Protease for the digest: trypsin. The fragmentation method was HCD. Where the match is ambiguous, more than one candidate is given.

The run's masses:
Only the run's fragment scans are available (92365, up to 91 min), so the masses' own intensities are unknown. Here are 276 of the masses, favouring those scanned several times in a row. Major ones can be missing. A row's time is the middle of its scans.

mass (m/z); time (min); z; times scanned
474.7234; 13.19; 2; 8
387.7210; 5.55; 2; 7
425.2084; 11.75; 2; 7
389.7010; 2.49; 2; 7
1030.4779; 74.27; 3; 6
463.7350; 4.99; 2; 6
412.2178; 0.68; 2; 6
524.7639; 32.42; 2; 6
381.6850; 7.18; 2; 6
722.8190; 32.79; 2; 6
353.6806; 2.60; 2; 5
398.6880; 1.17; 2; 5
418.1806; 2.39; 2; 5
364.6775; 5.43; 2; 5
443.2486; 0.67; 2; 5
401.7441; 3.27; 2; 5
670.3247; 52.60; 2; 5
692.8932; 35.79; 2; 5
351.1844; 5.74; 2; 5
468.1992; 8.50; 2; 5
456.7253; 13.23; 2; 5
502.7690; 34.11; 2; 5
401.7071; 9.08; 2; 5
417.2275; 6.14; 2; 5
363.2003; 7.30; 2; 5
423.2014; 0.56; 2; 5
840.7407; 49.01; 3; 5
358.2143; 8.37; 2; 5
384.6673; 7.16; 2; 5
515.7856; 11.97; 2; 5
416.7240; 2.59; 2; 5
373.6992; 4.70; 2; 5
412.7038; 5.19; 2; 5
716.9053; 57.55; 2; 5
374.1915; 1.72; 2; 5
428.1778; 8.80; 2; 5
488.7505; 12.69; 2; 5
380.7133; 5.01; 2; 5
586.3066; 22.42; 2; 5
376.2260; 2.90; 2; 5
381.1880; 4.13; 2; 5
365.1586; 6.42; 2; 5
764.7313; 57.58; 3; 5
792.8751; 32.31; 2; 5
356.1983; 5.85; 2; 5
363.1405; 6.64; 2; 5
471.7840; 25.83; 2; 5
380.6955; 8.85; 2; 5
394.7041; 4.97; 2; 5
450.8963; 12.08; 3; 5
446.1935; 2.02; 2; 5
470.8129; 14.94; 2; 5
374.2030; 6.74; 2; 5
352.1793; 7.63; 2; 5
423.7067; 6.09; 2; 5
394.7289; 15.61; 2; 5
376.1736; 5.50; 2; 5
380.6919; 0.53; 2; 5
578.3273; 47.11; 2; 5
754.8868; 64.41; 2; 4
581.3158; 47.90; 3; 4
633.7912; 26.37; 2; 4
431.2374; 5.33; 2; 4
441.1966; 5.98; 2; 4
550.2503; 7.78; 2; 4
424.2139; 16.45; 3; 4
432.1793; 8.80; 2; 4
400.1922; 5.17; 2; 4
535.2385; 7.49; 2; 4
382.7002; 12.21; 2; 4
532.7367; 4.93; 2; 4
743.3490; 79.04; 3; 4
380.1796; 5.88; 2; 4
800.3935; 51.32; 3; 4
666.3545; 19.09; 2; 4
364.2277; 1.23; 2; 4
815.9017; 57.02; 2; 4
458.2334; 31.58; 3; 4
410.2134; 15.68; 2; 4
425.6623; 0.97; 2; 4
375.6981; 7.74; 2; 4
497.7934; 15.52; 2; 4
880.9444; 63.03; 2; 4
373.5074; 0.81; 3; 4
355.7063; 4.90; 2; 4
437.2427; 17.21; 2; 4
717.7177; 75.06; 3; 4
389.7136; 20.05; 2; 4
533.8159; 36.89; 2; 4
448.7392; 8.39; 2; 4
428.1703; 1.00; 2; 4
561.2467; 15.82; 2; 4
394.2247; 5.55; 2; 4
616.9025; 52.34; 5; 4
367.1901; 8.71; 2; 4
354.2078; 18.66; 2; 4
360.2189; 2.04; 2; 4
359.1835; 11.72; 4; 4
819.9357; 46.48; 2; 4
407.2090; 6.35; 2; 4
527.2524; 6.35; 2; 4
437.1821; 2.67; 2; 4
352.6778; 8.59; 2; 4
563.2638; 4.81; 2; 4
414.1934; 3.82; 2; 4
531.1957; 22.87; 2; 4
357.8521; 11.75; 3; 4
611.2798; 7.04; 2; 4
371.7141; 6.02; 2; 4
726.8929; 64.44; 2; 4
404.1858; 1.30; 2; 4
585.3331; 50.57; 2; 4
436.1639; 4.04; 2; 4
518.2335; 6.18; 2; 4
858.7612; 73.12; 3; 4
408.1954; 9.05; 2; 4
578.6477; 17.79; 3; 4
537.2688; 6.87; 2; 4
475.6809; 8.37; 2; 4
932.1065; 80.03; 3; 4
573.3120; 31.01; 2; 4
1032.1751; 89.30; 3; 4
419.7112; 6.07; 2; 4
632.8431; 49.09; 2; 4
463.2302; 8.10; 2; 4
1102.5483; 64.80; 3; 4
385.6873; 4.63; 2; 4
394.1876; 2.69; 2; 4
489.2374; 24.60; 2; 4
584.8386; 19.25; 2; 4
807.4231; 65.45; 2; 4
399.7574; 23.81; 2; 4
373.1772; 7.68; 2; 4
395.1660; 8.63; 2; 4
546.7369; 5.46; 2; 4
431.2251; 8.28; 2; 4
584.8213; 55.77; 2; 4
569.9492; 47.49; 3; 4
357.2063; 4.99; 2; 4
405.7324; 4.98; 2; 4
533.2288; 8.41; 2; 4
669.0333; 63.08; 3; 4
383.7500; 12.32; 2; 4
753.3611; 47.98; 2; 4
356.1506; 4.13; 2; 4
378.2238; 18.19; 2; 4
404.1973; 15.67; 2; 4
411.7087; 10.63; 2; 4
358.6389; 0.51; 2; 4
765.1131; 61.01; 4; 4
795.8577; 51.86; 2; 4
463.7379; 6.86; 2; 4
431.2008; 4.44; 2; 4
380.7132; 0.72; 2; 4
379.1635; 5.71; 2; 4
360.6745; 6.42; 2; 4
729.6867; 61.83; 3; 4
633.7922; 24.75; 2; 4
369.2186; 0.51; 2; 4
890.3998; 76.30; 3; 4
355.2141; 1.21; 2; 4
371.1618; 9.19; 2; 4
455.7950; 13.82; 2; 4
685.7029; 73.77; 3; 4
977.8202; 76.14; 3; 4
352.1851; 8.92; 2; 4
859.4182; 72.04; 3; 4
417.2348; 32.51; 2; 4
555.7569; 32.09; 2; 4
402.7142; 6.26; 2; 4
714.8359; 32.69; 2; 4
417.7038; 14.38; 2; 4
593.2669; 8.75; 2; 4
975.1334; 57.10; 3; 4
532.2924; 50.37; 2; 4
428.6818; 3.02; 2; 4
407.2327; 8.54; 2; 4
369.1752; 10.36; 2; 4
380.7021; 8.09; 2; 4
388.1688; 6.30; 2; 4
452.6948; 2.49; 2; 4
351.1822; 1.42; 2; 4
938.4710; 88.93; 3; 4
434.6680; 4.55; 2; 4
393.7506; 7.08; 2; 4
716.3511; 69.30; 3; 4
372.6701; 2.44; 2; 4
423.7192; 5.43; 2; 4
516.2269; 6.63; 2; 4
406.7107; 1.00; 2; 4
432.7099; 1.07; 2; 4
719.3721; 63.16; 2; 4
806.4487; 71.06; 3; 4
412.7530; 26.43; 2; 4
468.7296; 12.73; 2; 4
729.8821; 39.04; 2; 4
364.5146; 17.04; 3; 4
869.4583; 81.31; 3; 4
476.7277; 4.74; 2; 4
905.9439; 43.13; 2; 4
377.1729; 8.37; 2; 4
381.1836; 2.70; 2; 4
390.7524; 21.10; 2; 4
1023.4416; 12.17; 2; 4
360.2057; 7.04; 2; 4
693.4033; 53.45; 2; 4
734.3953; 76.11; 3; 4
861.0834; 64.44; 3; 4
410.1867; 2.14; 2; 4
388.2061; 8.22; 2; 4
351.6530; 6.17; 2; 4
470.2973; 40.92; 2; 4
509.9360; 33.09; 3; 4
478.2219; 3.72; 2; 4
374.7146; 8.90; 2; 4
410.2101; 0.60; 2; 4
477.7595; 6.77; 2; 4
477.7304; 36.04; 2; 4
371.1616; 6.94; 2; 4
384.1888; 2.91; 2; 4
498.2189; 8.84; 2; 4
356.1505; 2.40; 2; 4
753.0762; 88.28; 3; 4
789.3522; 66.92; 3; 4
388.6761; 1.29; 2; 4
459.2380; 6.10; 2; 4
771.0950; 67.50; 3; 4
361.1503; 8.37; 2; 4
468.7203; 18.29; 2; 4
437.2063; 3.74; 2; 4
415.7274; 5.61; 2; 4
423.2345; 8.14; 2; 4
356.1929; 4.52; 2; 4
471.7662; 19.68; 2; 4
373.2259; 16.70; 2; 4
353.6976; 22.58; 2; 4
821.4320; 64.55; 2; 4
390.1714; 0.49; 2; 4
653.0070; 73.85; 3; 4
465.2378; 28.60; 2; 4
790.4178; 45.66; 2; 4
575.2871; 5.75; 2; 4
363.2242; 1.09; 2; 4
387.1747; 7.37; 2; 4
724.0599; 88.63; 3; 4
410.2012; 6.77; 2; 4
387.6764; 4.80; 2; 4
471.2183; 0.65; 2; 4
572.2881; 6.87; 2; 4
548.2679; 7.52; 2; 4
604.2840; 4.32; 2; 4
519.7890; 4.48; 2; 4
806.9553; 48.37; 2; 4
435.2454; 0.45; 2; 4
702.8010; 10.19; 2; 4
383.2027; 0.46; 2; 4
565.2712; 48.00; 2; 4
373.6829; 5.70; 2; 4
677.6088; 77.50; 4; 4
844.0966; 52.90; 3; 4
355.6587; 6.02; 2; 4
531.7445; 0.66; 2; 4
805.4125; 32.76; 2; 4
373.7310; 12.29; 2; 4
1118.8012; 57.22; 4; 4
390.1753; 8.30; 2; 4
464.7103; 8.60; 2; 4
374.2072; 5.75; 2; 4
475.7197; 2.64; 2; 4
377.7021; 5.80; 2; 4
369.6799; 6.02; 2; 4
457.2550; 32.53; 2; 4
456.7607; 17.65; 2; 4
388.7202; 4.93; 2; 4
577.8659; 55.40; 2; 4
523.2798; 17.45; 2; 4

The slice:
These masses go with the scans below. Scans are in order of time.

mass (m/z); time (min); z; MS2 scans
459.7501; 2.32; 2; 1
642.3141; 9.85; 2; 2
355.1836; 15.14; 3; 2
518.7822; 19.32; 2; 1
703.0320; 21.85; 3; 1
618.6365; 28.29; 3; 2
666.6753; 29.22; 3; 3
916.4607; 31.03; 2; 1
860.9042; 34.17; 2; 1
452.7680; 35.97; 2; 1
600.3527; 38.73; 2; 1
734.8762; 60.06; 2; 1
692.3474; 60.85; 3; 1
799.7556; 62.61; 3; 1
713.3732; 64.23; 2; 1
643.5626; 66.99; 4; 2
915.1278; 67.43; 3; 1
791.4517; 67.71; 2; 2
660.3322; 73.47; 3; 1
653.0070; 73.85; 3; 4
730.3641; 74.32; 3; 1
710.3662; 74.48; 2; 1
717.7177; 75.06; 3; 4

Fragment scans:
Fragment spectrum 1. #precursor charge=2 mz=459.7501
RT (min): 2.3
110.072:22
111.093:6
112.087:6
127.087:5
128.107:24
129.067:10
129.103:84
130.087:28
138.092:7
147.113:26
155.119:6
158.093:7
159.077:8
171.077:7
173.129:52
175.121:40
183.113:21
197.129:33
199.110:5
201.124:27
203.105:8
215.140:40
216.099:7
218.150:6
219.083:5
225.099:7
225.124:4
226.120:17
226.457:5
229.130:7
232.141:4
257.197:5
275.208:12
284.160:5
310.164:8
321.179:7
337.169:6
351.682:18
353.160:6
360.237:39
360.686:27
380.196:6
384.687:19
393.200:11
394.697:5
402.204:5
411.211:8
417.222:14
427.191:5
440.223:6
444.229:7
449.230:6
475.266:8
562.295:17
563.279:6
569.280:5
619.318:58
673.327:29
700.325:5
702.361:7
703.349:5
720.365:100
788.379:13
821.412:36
Fragment ions: none
Potential peptides: unassigned

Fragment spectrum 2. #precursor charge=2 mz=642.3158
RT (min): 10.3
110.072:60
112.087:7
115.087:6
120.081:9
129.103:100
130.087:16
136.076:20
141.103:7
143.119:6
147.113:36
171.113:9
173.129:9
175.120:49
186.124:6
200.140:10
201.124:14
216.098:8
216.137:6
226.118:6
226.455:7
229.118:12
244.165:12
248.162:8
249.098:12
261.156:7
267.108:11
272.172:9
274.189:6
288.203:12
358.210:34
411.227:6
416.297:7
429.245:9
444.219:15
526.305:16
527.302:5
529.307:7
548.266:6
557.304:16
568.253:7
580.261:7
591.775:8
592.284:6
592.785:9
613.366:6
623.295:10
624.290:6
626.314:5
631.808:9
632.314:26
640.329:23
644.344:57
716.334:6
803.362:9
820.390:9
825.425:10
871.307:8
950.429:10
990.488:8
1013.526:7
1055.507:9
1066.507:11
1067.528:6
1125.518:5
Fragment ions: y1 at 147.113, y3 at 261.156, y4 at 358.210, y5 at 429.245, y6 at 526.305, y9 at 825.425, y11 at 1055.507, y12++ at 592.785, b2 at 229.118, y1-H2O at 129.103, y1-NH3 at 130.087, y2-H2O at 186.124, a2 at 201.124
Potential peptides:
1. VETEGNQPAPGGK 0.99

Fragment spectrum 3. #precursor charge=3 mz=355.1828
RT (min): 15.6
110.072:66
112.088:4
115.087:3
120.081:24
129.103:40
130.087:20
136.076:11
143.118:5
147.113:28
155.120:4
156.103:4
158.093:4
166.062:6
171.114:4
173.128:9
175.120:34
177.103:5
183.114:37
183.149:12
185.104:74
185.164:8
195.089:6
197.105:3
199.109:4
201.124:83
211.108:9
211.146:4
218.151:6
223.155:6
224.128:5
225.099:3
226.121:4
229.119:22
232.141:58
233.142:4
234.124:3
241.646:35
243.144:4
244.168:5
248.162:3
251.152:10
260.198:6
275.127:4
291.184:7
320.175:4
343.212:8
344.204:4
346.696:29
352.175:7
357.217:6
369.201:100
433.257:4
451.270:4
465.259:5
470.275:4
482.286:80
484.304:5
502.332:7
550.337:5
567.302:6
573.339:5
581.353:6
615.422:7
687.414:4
Fragment ions: none
Potential peptides: no reliable match

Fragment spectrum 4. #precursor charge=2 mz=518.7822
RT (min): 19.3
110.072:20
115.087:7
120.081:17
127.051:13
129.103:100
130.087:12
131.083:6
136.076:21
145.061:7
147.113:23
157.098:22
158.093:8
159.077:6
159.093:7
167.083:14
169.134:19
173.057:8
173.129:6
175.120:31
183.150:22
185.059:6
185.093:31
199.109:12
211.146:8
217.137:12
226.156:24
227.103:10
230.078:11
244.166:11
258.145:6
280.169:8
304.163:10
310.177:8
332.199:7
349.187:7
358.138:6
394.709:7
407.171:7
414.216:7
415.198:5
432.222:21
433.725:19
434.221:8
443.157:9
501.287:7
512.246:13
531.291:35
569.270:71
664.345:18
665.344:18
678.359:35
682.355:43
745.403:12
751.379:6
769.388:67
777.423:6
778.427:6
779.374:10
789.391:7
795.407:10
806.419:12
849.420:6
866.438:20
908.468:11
Fragment ions: y1 at 147.113, y3 at 332.199, y7 at 745.403, y8 at 908.468, b3 at 349.187, y1-H2O at 129.103, y1-NH3 at 130.087, immonium Y at 136.076, immonium W at 159.093
Potential peptides:
1. KYGGWLNAK 0.90
Likely co-fragmented peptide: DNQFVQER (2+, m/z 518.25): y1 at 175.120, b2 at 230.078, y2 at 304.163, b3 at 358.138, y3 at 432.222, y4 at 531.291, y5 at 678.359, y6 at 806.419

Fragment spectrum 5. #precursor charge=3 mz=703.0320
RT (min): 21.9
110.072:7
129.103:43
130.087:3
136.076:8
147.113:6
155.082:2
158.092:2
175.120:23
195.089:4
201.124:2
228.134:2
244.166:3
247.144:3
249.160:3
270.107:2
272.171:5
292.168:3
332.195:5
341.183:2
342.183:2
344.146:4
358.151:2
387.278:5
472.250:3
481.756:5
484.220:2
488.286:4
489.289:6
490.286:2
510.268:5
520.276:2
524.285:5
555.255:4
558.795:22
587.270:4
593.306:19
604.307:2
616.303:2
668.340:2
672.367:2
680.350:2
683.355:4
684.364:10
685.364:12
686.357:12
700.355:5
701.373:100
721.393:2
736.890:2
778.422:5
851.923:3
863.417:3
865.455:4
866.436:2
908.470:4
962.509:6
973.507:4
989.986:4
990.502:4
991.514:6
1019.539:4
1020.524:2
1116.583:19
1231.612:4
Fragment ions: y1 at 175.120, y5 at 593.306, y6 at 721.393, y7 at 778.422, y8 at 865.455, y9 at 962.509, y9++ at 481.756, y10 at 1019.539, y10++ at 510.268, y11 at 1116.583, y11++ at 558.795, y12 at 1231.612, y12++ at 616.303, y13++ at 680.350, y14++ at 736.890, y16++ at 851.923, y17++ at 908.470, y18++ at 989.986, b2 at 292.168, b4 at 520.276, b8 at 991.514, y1-NH3 at 158.092, b8-H2O at 973.507, int DPG at 270.107, int KDP at 341.183, int IDD at 344.146, int PGPSGK at 524.285, immonium Y at 136.076
Potential peptides:
1. KYIDDLKDPGPSGKPYSAR 0.99

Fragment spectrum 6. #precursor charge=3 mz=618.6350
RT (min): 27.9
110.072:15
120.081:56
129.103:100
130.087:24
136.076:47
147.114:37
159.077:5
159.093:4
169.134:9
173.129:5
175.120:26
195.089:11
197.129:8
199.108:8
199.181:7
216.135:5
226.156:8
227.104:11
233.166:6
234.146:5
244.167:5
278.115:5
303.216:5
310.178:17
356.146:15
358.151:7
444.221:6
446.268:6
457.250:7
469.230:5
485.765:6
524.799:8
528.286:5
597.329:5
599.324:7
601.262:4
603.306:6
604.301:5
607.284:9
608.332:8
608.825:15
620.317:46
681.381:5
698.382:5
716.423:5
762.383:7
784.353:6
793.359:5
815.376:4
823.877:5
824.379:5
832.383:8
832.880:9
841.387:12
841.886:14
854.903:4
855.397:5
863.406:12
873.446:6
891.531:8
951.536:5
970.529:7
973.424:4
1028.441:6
Fragment ions: y1 at 147.114, y2 at 310.178, y3 at 457.250, y4 at 528.286, y5 at 599.324, y6 at 762.383, y8 at 1028.441, y14++ at 863.406, b2 at 226.156, b5 at 597.329, b6 at 698.382, y1-H2O at 129.103, y1-NH3 at 130.087, y14-NH3++ at 854.903, int PEE at 356.146, int PEEI at 469.230, immonium F at 120.081, immonium Y at 136.076
Potential peptides:
1. KPEEITKDEYAAFYK + a sodium ion in place of a proton (+21.982 Da) (site open) 0.90

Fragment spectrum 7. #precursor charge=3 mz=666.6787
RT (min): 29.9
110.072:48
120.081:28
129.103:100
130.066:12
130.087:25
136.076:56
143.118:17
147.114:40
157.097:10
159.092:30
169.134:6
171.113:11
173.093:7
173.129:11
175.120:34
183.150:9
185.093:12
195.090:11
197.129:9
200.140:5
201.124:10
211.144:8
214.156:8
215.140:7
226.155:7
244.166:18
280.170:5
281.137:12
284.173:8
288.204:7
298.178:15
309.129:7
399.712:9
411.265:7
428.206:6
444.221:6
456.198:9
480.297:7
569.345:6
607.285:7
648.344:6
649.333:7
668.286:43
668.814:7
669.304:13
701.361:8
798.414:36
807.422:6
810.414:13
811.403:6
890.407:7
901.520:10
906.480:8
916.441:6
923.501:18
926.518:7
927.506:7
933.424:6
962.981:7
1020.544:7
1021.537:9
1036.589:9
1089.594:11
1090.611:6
Fragment ions: y1 at 175.120, y6 at 701.361, y7 at 798.414, y7++ at 399.712, y8 at 926.518, y16++ at 906.480, b11++ at 649.333, immonium H at 110.072, immonium F at 120.081, immonium W at 159.092
Potential peptides:
1. WSFNSHTVLKPTEQAPR 0.90

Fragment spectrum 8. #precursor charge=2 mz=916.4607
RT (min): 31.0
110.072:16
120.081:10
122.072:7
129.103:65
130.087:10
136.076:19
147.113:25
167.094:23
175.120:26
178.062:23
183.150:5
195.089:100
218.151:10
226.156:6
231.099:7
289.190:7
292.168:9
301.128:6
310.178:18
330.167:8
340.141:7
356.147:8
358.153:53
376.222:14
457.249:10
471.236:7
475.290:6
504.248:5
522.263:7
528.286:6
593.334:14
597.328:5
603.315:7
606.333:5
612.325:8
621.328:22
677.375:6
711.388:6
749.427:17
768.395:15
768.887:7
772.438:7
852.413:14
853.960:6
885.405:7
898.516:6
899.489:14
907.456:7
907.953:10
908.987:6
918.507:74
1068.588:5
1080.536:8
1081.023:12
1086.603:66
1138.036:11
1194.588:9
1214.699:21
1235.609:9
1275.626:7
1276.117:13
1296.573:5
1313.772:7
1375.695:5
Against scan 6, the neutral mass is about 21.98 Da lighter. Shared peaks include scan 6's b2, b5, y1, y2, y3 and y4. Moved by the same mass, divided by the ion's charge: that scan's y14++ to 852.413.
Fragment ions: y1 at 147.113, y2 at 310.178, y3 at 457.249, y4 at 528.286, y10 at 1235.609, y14++ at 852.413, b2 at 226.156, b5 at 597.328, b12 at 1375.695, y1-H2O at 129.103, y1-NH3 at 130.087, y2-H2O at 292.168, prec-H2O++ at 907.456, prec-NH3++ at 907.953, immonium F at 120.081, immonium Y at 136.076
Potential peptides:
1. KPEEITKDEYAAFYK 0.55
2. KPEEISKEEYAAFYK 0.45
More than one sequence is compatible with the scan.

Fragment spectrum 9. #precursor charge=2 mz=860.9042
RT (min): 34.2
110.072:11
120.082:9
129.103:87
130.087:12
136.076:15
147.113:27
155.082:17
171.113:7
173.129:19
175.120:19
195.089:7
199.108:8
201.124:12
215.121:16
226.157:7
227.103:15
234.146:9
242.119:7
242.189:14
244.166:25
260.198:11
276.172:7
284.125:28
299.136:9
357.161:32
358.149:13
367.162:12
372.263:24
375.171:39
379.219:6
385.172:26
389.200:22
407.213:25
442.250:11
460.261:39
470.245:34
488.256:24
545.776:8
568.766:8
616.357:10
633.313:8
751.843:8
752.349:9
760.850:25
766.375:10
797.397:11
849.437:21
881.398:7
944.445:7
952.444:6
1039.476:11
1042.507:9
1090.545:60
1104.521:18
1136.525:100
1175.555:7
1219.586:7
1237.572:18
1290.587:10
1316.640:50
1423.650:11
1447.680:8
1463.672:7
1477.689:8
Fragment ions: y1 at 175.120, y6 at 766.375, y7 at 881.398, y8 at 952.444, y9 at 1039.476, y10 at 1136.525, y10++ at 568.766, y11 at 1237.572, y13 at 1423.650, y14++ at 760.850, b2 at 201.124, y14-H2O++ at 751.843, a2 at 173.129, int PGE at 284.125, int PGET at 385.172, immonium Y at 136.076, y14-H2O++ iso1 at 752.349
Potential peptides:
1. ISPGETPSADEAEVYR 0.99

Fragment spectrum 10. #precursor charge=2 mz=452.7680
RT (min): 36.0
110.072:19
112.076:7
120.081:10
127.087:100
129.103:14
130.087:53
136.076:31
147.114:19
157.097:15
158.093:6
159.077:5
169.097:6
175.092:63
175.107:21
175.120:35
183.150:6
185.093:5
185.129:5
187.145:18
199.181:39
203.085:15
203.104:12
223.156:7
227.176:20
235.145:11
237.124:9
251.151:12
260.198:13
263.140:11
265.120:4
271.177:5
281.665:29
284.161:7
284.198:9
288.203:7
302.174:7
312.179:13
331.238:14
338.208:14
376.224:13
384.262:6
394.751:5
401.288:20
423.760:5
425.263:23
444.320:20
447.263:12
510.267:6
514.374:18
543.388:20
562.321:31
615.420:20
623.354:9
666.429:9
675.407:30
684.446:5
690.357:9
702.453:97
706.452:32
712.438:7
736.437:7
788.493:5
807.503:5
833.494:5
Fragment ions: y1 at 175.120, y2 at 288.203, y3 at 401.288, y4 at 514.374, y5 at 615.420, y6 at 702.453, y7 at 833.494, b2 at 203.085, y1-NH3 at 158.093, y2-NH3 at 271.177, y3-NH3 at 384.262, y6-H2O at 684.446, a2 at 175.092, int STI-H2O at 284.161, int STI at 302.174
Potential peptides:
1. AMSTILLR 0.99

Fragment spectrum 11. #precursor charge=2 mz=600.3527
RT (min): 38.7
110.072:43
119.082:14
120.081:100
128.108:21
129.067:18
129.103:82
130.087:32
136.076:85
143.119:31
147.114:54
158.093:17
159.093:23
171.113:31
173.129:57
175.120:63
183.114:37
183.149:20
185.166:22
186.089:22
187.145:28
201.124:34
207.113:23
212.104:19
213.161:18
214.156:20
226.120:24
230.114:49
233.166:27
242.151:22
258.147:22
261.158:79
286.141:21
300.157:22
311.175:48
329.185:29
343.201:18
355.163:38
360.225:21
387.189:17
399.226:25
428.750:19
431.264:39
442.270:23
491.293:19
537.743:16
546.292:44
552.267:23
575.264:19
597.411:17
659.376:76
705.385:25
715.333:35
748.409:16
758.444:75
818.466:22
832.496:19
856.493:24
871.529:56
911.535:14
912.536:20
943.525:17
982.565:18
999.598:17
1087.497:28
Fragment ions: y1 at 147.114, y2 at 261.158, y3 at 360.225, y4 at 431.264, y5 at 546.292, y6 at 659.376, y7 at 758.444, y8 at 871.529, y9 at 999.598, b2 at 201.124, b3 at 329.185, b4 at 442.270, y1-H2O at 129.103, y1-NH3 at 130.087, y3-NH3 at 343.201, y9-NH3 at 982.565, y9-H2O++ at 491.293, b2-H2O at 183.114, b3-H2O at 311.175, a2 at 173.129, int DAV at 286.141, int LDA at 300.157, int VLDA at 399.226
Potential peptides:
1. VTQLVLDAVNK 0.99

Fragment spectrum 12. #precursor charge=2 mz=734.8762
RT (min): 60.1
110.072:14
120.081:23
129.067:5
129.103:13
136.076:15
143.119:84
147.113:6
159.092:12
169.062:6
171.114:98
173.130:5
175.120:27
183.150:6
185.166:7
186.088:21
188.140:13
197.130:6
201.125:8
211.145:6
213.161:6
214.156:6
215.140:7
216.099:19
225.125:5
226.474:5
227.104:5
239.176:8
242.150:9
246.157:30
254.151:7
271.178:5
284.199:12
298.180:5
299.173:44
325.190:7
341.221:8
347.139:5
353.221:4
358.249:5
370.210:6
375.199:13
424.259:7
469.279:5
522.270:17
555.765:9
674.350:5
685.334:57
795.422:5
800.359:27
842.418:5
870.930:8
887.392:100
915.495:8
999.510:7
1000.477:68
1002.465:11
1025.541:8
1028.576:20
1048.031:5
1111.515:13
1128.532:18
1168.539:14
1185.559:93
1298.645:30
Fragment ions: y1 at 175.120, y2 at 246.157, y3 at 375.199, y4 at 522.270, y5 at 685.334, y6 at 800.359, y7 at 887.392, y8 at 1000.477, y9 at 1128.532, y10 at 1185.559, y11 at 1298.645, b2 at 171.114, b3 at 284.199, b4 at 341.221, b5 at 469.279, y9-NH3 at 1111.515, y9-H2O++ at 555.765, y10-NH3 at 1168.539, a2 at 143.119, int LS-CO at 173.130, int VL-CO at 185.166, int GQ at 186.088, int LS at 201.125, int VL at 213.161, int LGQ at 299.173, immonium F at 120.081, immonium Y at 136.076
Potential peptides:
1. AVLGQLSDYFEAR 0.99
Likely co-fragmented peptide: AGITVIQIDEAALR (2+, m/z 735.42): b2 at 129.067, b3 at 242.150, y6 at 674.350, y8 at 915.495, y9 at 1028.576

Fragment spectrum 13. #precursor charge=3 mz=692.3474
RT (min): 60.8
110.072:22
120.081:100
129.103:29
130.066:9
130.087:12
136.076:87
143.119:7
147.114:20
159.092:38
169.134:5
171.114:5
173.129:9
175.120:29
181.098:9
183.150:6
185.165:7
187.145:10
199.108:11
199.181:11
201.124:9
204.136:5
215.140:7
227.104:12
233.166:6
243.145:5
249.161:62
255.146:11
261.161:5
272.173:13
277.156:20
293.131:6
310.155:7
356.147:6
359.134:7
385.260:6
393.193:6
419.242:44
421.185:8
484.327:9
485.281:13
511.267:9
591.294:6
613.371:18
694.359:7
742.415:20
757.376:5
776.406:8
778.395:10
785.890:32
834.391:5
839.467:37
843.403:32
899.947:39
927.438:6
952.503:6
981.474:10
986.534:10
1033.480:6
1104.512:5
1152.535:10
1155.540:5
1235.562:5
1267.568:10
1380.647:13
Fragment ions: y1 at 175.120, y2 at 272.173, y3 at 419.242, y6 at 778.395, y8++ at 511.267, y12++ at 757.376, y13++ at 785.890, y14++ at 843.403, y15++ at 899.947, y16++ at 981.474, b2 at 277.156, y2-NH3 at 255.146, y14-H2O++ at 834.391, a2 at 249.161, int SL-CO at 173.129, int SL at 201.124, immonium F at 120.081, immonium Y at 136.076
Potential peptides:
1. LYIDGSLYESRPFDFPR 0.99

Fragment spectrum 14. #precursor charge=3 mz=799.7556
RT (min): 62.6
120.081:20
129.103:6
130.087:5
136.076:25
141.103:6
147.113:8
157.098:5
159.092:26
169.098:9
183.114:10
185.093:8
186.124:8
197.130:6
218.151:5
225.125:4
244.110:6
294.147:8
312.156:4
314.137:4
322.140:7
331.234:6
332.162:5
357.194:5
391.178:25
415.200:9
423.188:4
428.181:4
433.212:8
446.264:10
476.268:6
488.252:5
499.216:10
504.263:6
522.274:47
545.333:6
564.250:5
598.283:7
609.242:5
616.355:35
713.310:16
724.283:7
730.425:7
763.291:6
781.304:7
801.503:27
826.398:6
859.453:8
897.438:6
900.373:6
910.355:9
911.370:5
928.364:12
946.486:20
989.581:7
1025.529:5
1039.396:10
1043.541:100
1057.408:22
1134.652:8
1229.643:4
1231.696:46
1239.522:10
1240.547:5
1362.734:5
Fragment ions: y10 at 1134.652, y11 at 1231.696, y11++ at 616.355, y12 at 1362.734, b3 at 391.178, b4 at 504.263, b16-NH3++ at 897.438, a4 at 476.268, int PAY at 332.162, int GWI at 357.194, int PAYT at 433.212, int PAYTM at 564.250, immonium F at 120.081, immonium Y at 136.076, immonium W at 159.092
Potential peptides:
1. FGWIVPAYTMPPNAQHVTVLR 0.90

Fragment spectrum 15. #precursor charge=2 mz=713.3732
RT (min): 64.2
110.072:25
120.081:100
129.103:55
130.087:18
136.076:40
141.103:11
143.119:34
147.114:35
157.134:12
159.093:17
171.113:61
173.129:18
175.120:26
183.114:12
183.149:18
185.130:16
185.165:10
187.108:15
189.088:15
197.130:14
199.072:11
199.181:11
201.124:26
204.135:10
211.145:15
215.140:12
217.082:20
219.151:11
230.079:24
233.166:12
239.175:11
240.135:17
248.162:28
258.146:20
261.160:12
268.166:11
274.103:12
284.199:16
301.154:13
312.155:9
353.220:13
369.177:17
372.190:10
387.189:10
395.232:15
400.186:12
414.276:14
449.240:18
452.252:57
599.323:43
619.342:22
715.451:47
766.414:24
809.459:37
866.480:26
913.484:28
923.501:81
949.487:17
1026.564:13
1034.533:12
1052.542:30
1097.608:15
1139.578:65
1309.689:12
Fragment ions: y1 at 147.114, y2 at 204.135, y5 at 449.240, y7 at 619.342, y8 at 766.414, y9 at 913.484, y10 at 1026.564, y11 at 1097.608, b3 at 230.079, b5 at 400.186, y1-H2O at 129.103, y1-NH3 at 130.087, y2-NH3 at 187.108, a5 at 372.190, int GLS-H2O at 240.135, int GLS at 258.146, int VAL at 284.199, immonium F at 120.081
Potential peptides:
1. GGDVALFFGLSGTGK 0.99

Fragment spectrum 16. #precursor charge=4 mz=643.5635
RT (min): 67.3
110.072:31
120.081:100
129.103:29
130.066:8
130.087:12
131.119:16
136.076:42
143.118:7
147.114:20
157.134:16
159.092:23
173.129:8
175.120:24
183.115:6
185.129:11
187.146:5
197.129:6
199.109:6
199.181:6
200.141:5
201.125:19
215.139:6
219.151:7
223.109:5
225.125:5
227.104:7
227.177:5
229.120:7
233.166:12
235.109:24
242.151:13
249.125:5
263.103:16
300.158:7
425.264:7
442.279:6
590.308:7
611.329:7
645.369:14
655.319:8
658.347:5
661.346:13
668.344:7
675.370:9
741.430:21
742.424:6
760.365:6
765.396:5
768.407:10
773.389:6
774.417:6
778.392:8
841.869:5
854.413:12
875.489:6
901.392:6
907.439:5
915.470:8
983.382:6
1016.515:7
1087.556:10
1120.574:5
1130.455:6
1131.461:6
Fragment ions: y1 at 175.120, y3 at 425.264, y5 at 655.319, y6 at 768.407, y7 at 915.470, y8 at 1016.515, y9 at 1087.556, b2 at 242.151, b2-NH3 at 225.125, immonium H at 110.072, immonium F at 120.081, immonium Y at 136.076
Potential peptides:
1. LQPGYDHSYYFIATFIDDHIR 0.90

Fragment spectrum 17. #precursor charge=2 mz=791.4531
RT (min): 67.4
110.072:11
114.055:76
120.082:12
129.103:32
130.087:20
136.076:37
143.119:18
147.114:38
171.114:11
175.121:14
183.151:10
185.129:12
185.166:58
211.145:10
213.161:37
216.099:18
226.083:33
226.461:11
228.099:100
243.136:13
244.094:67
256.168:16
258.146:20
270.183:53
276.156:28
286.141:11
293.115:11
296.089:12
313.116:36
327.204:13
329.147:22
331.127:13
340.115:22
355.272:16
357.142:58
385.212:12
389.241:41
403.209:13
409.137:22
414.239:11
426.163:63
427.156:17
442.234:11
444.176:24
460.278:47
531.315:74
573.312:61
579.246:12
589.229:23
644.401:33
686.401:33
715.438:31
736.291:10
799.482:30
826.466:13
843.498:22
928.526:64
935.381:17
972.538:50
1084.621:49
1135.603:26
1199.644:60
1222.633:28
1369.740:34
Fragment ions: y1 at 175.121, y3 at 403.209, y5 at 573.312, y6 at 686.401, y7 at 799.482, y8 at 928.526, y10 at 1084.621, y11 at 1199.644, y13 at 1369.740, b2 at 213.161, b3 at 270.183, a2 at 185.166, int GID at 286.141, int IDGV at 385.212
Potential peptides:
1. VLGIDGVELIGINNR 0.99

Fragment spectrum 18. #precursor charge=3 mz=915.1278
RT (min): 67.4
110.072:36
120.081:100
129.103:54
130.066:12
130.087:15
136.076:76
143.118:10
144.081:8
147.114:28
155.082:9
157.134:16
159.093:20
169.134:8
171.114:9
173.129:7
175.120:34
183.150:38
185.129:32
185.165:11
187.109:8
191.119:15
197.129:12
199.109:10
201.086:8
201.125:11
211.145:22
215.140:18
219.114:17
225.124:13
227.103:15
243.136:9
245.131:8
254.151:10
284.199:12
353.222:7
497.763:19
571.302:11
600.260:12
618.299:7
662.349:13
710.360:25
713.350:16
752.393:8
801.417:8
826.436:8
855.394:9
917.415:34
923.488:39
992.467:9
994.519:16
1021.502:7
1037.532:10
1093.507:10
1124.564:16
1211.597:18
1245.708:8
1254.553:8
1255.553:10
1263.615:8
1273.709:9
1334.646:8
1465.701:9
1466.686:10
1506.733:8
Fragment ions: y1 at 175.120, y5 at 713.350, y6 at 826.436, y7 at 923.488, y8 at 1037.532, y9 at 1124.564, y10 at 1211.597, b2 at 185.129, b3 at 284.199, b13++ at 710.360, b15-H2O++ at 801.417, a2 at 157.134, int AV-CO at 143.118, int AV at 171.114, int LS-CO at 173.129, int PL-CO at 183.150, int LS at 201.125, int PL at 211.145, immonium H at 110.072, immonium F at 120.081, immonium Y at 136.076
Potential peptides:
1. IAVFSQHHVDGLDLSSNPLLYMMR 0.90

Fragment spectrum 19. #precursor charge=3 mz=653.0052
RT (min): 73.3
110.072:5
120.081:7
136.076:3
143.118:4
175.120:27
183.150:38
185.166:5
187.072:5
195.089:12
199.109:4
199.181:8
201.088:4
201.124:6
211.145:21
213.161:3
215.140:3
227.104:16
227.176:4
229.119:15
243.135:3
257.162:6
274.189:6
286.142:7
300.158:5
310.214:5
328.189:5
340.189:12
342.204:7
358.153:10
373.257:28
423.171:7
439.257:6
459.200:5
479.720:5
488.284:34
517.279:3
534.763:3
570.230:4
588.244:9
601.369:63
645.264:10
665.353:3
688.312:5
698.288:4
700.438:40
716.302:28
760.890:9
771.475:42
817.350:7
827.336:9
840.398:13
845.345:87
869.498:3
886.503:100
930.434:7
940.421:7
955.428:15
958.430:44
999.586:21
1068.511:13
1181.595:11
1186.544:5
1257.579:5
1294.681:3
Fragment ions: y1 at 175.120, y2 at 274.189, y3 at 373.257, y4 at 488.284, y5 at 601.369, y6 at 700.438, y7 at 771.475, y8 at 886.503, y9 at 999.586, b2 at 195.089, b3 at 358.153, b4 at 459.200, b5 at 588.244, b6 at 645.264, b7 at 716.302, b8 at 845.345, b9 at 958.430, b9++ at 479.720, b11 at 1186.544, b12 at 1257.579, y2-NH3 at 257.162, b5-H2O at 570.230, b7-H2O at 698.288, b8-H2O at 827.336, b9-H2O at 940.421, a7 at 688.312, a8 at 817.350, a9 at 930.434, int VL-CO at 185.166, int EG at 187.072, int LI-CO at 199.181, int AE at 201.088, int ID-CO at 201.124, int VL at 213.161, int EL-CO at 215.140, int LI at 227.176, int ID at 229.119, int EL at 243.135, int DAV at 286.142, int IDA at 300.158, int VLD at 328.189, int LID at 342.204, immonium H at 110.072, immonium Y at 136.076
Potential peptides:
1. GHYTEGAELIDAVLDVVR 0.99

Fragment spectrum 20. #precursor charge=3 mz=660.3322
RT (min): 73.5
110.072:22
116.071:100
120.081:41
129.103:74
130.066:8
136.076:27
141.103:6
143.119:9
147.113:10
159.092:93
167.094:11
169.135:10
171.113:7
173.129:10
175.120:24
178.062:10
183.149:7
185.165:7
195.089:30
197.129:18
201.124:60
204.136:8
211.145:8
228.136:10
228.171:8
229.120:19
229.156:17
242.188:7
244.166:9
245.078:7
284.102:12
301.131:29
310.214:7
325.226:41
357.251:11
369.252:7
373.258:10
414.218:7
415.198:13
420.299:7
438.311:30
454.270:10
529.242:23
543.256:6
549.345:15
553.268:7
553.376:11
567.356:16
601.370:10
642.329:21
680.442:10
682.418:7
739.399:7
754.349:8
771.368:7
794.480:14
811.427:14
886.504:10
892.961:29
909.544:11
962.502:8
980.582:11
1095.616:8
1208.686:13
Fragment ions: y1 at 175.120, y3 at 373.258, y5 at 601.370, y8 at 886.504, y15++ at 811.427, y16++ at 892.961, b2 at 195.089, a2 at 167.094, immonium H at 110.072, immonium Y at 136.076
Potential peptides:
1. GHYTEGAELIDAVLDVVR with a sodium ion in place of a proton (+21.982 Da); the site is not settled 0.40

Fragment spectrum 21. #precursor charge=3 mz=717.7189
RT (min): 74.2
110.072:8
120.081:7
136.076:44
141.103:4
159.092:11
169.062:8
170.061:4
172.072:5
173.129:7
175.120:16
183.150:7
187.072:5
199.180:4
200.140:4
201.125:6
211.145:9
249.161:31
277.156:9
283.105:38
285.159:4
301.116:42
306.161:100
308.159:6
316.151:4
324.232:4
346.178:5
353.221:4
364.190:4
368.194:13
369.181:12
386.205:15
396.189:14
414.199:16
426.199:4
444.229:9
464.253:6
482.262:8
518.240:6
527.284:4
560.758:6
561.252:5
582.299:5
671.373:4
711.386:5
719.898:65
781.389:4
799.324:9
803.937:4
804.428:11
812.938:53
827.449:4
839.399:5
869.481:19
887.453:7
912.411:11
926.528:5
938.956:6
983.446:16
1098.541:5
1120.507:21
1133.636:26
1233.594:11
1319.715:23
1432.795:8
Fragment ions: y1 at 175.120, y2 at 306.161, y4 at 518.240, y7 at 887.453, y7++ at 444.229, y11++ at 671.373, y12++ at 719.898, y13++ at 812.938, y14++ at 869.481, b2 at 187.072, b3 at 301.116, b4 at 414.199, b5 at 527.284, y9-NH3 at 1098.541, y12-NH3++ at 711.386, y13-H2O++ at 803.937, y13-NH3++ at 804.428, b2-H2O at 169.062, b3-H2O at 283.105, b4-H2O at 396.189, a4 at 386.205, int GN at 172.072, int PL-CO at 183.150, int PL at 211.145, int GNL at 285.159, int PLL at 324.232, immonium W at 159.092
Potential peptides:
1. EGNLIWPLLLDNVRPDMR 0.99

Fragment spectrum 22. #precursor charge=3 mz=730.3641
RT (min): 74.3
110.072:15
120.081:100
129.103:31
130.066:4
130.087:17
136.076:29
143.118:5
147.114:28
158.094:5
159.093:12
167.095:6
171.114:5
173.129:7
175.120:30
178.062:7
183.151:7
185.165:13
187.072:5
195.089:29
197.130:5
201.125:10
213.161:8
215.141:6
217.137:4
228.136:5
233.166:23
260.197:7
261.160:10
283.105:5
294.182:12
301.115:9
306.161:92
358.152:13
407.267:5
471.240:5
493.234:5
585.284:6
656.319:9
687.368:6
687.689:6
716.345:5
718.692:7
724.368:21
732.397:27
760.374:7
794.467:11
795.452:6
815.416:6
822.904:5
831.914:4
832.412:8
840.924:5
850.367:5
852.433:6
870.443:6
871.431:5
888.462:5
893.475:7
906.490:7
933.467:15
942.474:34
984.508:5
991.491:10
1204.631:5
Fragment ions: y1 at 175.120, y2 at 306.161, y13++ at 831.914, y14++ at 888.462, b2 at 187.072, b3 at 301.115, b16++ at 942.474, y1-NH3 at 158.094, y13-H2O++ at 822.904, b3-H2O at 283.105, b16-H2O++ at 933.467, prec-H2O+++ at 724.368, int LLLD[Cation:Ca] at 493.234, immonium W at 159.093, y13++ iso1 at 832.412
Potential peptides:
1. EGNLIWPLLLDNVRPDMR and a calcium ion in place of two protons (+37.947 Da), position not fixed by the fragments 0.40

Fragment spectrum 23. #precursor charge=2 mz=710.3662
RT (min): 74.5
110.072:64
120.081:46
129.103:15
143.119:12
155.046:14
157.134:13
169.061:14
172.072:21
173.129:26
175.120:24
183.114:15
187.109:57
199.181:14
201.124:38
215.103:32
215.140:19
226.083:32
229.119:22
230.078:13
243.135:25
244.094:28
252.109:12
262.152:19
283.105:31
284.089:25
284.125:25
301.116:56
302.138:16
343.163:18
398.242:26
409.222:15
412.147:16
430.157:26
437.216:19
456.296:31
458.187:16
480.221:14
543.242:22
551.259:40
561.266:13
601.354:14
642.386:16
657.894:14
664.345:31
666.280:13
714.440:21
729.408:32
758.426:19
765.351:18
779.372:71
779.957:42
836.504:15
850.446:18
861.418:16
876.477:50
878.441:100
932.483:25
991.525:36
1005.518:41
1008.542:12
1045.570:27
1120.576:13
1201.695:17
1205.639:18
Fragment ions: y1 at 175.120, y4 at 456.296, y6 at 729.408, y7 at 876.477, y8 at 1005.518, y10 at 1205.639, b2 at 215.103, b3 at 302.138, b3-H2O at 284.125, a2 at 187.109, immonium F at 120.081
Potential peptides:
1. DVSLEFSWPIAR 0.95

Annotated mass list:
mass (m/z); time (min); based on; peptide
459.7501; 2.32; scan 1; unknown
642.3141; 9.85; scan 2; VETEGNQPAPGGK
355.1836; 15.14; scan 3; unknown
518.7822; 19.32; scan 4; KYGGWLNAK
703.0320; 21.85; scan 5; KYIDDLKDPGPSGKPYSAR
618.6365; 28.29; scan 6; KPEEITKDEYAAFYK and a sodium ion in place of a proton (+21.982 Da), position not fixed by the fragments
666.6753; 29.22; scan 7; WSFNSHTVLKPTEQAPR
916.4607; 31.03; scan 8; KPEEITKDEYAAFYK (uncertain)
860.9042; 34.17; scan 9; ISPGETPSADEAEVYR
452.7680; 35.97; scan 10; AMSTILLR
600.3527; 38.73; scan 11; VTQLVLDAVNK
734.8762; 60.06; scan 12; AVLGQLSDYFEAR
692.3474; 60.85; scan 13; LYIDGSLYESRPFDFPR
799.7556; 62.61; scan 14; FGWIVPAYTMPPNAQHVTVLR
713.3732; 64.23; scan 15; GGDVALFFGLSGTGK
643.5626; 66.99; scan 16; LQPGYDHSYYFIATFIDDHIR
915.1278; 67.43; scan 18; IAVFSQHHVDGLDLSSNPLLYMMR
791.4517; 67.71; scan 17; VLGIDGVELIGINNR
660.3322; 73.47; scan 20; GHYTEGAELIDAVLDVVR plus a sodium ion in place of a proton (+21.982 Da), site not determined (only a guess)
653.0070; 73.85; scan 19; GHYTEGAELIDAVLDVVR
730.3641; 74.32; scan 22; EGNLIWPLLLDNVRPDMR and a calcium ion in place of two protons (+37.947 Da), position not fixed by the fragments (only a guess)
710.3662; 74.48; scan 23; DVSLEFSWPIAR
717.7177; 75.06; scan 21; EGNLIWPLLLDNVRPDMR